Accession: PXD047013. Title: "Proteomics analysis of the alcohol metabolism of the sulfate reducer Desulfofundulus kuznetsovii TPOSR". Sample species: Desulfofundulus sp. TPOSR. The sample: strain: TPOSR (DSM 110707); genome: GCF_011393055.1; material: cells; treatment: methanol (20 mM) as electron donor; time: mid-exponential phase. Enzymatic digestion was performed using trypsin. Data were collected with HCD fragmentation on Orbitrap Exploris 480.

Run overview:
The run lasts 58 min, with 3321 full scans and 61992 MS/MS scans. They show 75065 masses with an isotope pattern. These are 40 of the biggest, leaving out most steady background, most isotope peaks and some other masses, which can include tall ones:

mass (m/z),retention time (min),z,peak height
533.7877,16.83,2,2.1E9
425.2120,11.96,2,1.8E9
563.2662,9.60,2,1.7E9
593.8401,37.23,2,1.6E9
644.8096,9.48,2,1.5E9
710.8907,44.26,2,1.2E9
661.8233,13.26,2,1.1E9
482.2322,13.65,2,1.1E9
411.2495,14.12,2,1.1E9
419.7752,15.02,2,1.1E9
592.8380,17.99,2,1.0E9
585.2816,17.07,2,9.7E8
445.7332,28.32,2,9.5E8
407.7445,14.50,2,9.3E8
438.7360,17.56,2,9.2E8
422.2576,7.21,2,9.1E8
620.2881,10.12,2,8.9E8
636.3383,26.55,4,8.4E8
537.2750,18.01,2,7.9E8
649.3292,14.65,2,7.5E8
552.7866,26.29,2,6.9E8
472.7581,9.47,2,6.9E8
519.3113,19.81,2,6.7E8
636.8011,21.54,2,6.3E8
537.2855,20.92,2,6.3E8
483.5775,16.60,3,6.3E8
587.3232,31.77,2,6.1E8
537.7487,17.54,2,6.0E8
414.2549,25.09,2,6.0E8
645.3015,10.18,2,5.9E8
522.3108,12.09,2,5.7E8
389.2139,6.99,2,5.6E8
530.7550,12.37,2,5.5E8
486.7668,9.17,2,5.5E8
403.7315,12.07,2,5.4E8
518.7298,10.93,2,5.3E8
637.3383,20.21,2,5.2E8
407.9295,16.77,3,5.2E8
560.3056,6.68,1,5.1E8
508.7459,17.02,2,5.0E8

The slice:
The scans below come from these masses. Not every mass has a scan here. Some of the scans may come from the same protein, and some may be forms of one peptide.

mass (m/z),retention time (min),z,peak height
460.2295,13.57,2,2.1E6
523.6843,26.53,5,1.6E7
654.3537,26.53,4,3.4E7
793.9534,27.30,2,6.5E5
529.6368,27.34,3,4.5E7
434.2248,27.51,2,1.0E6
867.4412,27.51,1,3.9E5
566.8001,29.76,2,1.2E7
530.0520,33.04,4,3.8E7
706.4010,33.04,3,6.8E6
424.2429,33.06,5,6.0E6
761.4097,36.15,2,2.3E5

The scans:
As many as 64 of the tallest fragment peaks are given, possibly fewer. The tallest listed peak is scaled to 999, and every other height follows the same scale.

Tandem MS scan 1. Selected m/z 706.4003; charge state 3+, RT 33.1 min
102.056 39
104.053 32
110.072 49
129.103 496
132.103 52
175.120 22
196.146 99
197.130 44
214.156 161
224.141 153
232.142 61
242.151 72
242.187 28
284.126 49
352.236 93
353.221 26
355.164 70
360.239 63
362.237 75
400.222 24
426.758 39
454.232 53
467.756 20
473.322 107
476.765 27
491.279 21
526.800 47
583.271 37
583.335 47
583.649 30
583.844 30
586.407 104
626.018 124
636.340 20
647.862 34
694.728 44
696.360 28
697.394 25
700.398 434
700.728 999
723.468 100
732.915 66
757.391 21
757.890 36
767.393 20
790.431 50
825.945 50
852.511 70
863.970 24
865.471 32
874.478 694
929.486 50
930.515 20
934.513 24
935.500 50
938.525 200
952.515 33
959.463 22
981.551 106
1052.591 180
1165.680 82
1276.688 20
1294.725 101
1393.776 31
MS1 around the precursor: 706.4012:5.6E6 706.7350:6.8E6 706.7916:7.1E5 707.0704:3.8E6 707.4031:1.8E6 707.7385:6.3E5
Possible identities:
- QLKPADAVEIAEEHLLKGR (prob. 99%)
Fragment ions:
175.120: y1 +R
232.142: y2 +G
360.239: y3 +K
473.322: y4 +L
586.407: y5 +L
723.468: y6 +H
362.237: y6^2
852.511: y7 +E
426.758: y7^2
981.551: y8 +E
491.279: y8^2
1052.591: y9 +A
526.800: y9^2
1165.680: y10 +I
583.335: y10^2
1294.725: y11 +E
647.862: y11^2
1393.776: y12 +V
697.394: y12^2
732.915: y13^2 +A
790.431: y14^2 +D
825.945: y15^2 +A
874.478: y16^2 +P
938.525: y17^2 +K
626.018: y17^3
242.151: b2 +QL
952.515: b9
476.765: b9^2
865.471: y16-18^2
224.141: b2-18
352.236: b3-18
353.221: b3-17
636.340: b6-17
934.513: b9-18
935.500: b9-17
467.756: b9-18^2
757.391: b14-18^2
757.890: b14-17^2
214.156: a2
700.398: parent-18^3
700.728: parent-17^3
242.187: internal LK
284.126: internal PAD
355.164: internal PADA
454.232: internal PADAV
583.271: internal PADAVE
102.056: immonium E
110.072: immonium H

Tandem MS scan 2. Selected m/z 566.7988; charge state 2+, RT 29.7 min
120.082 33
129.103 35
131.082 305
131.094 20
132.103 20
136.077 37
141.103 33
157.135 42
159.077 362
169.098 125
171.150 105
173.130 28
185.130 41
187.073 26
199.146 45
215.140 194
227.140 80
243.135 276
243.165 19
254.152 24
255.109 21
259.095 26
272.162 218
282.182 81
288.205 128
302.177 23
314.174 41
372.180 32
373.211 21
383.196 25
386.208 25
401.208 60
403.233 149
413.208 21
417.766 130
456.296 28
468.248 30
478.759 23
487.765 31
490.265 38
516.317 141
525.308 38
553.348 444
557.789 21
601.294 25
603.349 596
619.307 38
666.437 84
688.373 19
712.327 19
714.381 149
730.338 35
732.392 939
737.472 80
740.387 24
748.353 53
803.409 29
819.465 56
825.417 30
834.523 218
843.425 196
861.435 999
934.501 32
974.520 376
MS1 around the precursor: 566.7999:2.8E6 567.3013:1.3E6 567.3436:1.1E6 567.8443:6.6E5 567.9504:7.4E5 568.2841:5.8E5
Possible identities:
- SALEESIDRL (prob. 99%)
Fragment ions:
132.103: y1 +L
288.205: y2 +R
403.233: y3 +D
516.317: y4 +I
603.349: y5 +S
302.177: y5^2
732.392: y6 +E
861.435: y7 +E
974.520: y8 +L
487.765: y8^2
159.077: b2 +SA
272.162: b3 +L
401.208: b4 +E
386.208: y3-17
714.381: y6-18
843.425: y7-18
478.759: y8-18^2
254.152: b3-18
383.196: b4-18
131.082: a2
373.211: a4
557.789: parent-18^2
157.135: internal AL-28
185.130: internal AL
215.140: internal LE-28
243.135: internal LE
259.095: internal EE
314.174: internal ALE
372.180: internal LEE

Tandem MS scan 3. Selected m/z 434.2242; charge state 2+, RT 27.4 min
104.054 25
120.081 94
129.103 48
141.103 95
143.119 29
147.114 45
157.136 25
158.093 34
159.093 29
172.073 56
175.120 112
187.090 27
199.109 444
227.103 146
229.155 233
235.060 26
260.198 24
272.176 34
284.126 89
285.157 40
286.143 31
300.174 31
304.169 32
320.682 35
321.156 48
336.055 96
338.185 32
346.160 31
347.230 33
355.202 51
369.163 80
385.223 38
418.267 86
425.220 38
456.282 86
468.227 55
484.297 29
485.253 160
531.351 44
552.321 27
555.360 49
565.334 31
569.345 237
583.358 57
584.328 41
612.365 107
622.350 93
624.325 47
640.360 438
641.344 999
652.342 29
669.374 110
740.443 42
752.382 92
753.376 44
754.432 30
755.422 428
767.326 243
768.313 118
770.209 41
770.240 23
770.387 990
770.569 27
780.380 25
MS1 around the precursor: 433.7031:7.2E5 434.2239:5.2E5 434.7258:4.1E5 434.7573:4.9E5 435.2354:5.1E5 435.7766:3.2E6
Possible identities:
- PEGVFYR (prob. 99%)
Fragment ions:
175.120: y1 +R
338.185: y2 +Y
485.253: y3 +F
584.328: y4 +V
641.344: y5 +G
770.387: y6 +E
227.103: b2 +PE
284.126: b3 +G
158.093: y1-17
321.156: y2-17
468.227: y3-17
624.325: y5-17
752.382: y6-18
199.109: a2
425.220: parent-18^2
286.143: internal EGV
304.169: internal GVF
120.081: immonium F

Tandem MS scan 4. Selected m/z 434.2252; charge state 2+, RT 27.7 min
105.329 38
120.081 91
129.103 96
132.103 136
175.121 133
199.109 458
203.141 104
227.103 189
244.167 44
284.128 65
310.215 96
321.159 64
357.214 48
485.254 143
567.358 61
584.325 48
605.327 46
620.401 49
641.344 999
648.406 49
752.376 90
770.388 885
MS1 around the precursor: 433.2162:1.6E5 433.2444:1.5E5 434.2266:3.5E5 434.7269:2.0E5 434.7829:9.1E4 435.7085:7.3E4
The same precursor as scan 3 and at about the same time. Shared peaks include scan 3's b2, b3, y1, y3, y4, y5 and y6.
Possible identities:
- PEGVFYR (prob. 99%)
Fragment ions:
175.121: y1 +R
485.254: y3 +FY
584.325: y4 +V
641.344: y5 +G
770.388: y6 +E
227.103: b2 +PE
284.128: b3 +G
321.159: y2-17
752.376: y6-18
199.109: a2
120.081: immonium F

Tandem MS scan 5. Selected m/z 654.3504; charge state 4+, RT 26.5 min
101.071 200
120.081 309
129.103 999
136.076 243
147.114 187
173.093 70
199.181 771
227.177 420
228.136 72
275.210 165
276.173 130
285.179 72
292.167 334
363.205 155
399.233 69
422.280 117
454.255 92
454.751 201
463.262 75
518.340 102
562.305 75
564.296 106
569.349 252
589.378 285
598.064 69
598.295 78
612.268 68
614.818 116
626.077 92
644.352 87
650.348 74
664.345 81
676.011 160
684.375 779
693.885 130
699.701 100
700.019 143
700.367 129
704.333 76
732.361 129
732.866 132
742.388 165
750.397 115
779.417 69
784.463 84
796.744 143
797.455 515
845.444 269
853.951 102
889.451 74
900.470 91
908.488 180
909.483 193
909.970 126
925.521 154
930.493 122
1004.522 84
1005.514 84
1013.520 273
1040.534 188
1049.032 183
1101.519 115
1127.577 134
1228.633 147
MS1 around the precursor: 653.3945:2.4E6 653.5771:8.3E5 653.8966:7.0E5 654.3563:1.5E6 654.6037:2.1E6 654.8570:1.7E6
Possible identities:
- LVYQAPDTGEKAITSDQIDFFKK (prob. 90%)
Fragment ions:
147.114: y1 +K
275.210: y2 +K
422.280: y3 +F
569.349: y4 +F
285.179: y4^2
684.375: y5 +D
797.455: y6 +I
399.233: y6^2
925.521: y7 +Q
463.262: y7^2
1040.534: y8 +D
1127.577: y9 +S
564.296: y9^2
1228.633: y10 +T
614.818: y10^2
626.077: y22^4
129.103: y1-18
908.488: y7-17
454.255: y7-18^2
454.751: y7-17^2
101.071: immonium Q
120.081: immonium F
136.076: immonium Y

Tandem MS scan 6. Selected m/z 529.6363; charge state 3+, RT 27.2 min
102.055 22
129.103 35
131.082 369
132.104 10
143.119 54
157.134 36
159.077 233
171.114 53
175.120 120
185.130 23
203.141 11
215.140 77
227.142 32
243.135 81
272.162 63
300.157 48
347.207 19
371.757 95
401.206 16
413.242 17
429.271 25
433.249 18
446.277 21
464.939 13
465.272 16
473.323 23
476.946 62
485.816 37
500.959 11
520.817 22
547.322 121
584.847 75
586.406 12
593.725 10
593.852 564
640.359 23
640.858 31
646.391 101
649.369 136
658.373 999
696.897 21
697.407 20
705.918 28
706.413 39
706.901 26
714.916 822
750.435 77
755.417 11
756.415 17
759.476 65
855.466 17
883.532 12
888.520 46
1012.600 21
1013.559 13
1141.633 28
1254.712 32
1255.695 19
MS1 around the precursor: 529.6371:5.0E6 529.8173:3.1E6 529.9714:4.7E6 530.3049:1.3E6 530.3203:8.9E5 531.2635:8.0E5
Relative to scan 2, the neutral mass is about 454.30 Da heavier. Recurring here: that scan's b2, b3 and b4. Shifted by that mass, divided by the ion's charge: scan 2's y1 to 586.406 (y5 here), y8^2 to 714.916 (y12^2 here).
Possible identities:
- SALEESIDRLGLKR (prob. 99%)
Fragment ions:
175.120: y1 +R
473.323: y4 +GLK
586.406: y5 +L
371.757: y6^2 +R
429.271: y7^2 +D
485.816: y8^2 +I
593.852: y10^2 +ES
658.373: y11^2 +E
714.916: y12^2 +L
476.946: y12^3
750.435: y13^2 +A
159.077: b2 +SA
272.162: b3 +L
401.206: b4 +E
706.901: b13^2
520.817: y9-17^2
584.847: y10-18^2
649.369: y11-18^2
131.082: a2
157.134: internal AL-28
185.130: internal AL
215.140: internal LE-28
243.135: internal LE
102.055: immonium E
Probable co-eluting peptide: GLELVTVATR/2 at m/z 529.82, with b2 171.114, b3 300.157, y3 347.207, b4 413.242, y4 446.277, y5 547.322, y6 646.391, y7 759.476, y8 888.520

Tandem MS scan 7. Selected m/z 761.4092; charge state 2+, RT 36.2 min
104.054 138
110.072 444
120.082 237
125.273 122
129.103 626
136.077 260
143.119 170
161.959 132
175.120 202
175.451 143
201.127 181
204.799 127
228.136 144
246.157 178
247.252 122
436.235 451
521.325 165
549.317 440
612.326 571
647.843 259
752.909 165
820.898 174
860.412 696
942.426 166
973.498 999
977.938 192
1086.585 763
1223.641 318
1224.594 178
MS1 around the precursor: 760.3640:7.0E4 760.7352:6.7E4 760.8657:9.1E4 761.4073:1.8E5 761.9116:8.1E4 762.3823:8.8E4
Possible identities:
- NLAHLIGEVAEEAR (prob. 99%)
Fragment ions:
175.120: y1 +R
246.157: y2 +A
860.412: y8
973.498: y9 +I
1086.585: y10 +L
1223.641: y11 +H
612.326: y11^2
647.843: y12^2 +A
228.136: b2 +NL
436.235: b4 +AH
549.317: b5 +L
521.325: a5
110.072: immonium H

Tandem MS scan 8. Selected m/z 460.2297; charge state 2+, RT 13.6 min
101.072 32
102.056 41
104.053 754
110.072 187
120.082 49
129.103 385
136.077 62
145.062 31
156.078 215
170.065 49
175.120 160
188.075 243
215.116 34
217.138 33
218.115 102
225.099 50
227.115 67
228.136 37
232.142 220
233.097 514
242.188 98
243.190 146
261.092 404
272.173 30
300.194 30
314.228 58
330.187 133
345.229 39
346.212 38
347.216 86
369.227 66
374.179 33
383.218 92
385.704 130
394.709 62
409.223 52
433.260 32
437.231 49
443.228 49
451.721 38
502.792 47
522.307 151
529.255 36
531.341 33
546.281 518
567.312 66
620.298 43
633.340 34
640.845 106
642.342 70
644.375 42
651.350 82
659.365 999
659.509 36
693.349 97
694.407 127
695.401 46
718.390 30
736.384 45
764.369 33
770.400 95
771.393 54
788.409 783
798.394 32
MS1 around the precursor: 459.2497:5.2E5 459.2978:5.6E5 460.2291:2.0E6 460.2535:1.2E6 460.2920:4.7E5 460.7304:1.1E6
Possible identities:
- MELYRAH (prob. 99%)
Fragment ions:
156.078: y1 +H
227.115: y2 +A
383.218: y3 +R
546.281: y4 +Y
659.365: y5 +L
330.187: y5^2
788.409: y6 +E
394.709: y6^2
261.092: b2 +ME
374.179: b3 +L
693.349: b5 +YR
529.255: y4-17
642.342: y5-17
770.400: y6-18
385.704: y6-18^2
233.097: a2
433.260: internal LYR
102.056: immonium E
104.053: immonium M
110.072: immonium H
136.077: immonium Y

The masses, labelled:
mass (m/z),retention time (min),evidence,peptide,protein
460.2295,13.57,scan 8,MELYRAH,NAD(P)-dependent iron-only hydrogenase diaphorase component flavoprotein (A0A1M6EML6)
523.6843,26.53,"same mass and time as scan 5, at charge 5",LVYQAPDTGEKAITSDQIDFFKK,a variant or close relative of NAD(P)-dependent iron-only hydrogenase diaphorase component flavoprotein (A0A1M6EML6)
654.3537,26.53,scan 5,LVYQAPDTGEKAITSDQIDFFKK,a variant or close relative of NAD(P)-dependent iron-only hydrogenase diaphorase component flavoprotein (A0A1M6EML6)
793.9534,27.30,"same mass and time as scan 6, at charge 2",SALEESIDRLGLKR,NAD(P)-dependent iron-only hydrogenase diaphorase component flavoprotein (A0A1M6EML6)
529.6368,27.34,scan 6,SALEESIDRLGLKR,NAD(P)-dependent iron-only hydrogenase diaphorase component flavoprotein (A0A1M6EML6)
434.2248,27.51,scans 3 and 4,PEGVFYR,NAD(P)-dependent iron-only hydrogenase diaphorase component flavoprotein (A0A1M6EML6)
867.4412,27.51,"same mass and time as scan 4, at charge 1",PEGVFYR,NAD(P)-dependent iron-only hydrogenase diaphorase component flavoprotein (A0A1M6EML6)
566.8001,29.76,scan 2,SALEESIDRL,NAD(P)-dependent iron-only hydrogenase diaphorase component flavoprotein (A0A1M6EML6)
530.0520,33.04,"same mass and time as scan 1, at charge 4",QLKPADAVEIAEEHLLKGR,NAD(P)-dependent iron-only hydrogenase diaphorase component flavoprotein (A0A1M6EML6)
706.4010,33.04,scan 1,QLKPADAVEIAEEHLLKGR,NAD(P)-dependent iron-only hydrogenase diaphorase component flavoprotein (A0A1M6EML6)
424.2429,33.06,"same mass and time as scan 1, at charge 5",QLKPADAVEIAEEHLLKGR,NAD(P)-dependent iron-only hydrogenase diaphorase component flavoprotein (A0A1M6EML6)
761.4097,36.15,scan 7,NLAHLIGEVAEEAR,Methyl-accepting chemotaxis protein (A0A1M6AJZ8)

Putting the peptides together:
- Scans 1, 2, 3, 4, 5, 6 and 8: 6 peptides of NAD(P)-dependent iron-only hydrogenase diaphorase component flavoprotein (SAMN02745219_01251, A0A1M6EML6, Desulfofundulus thermosubterraneus) or of its close relatives.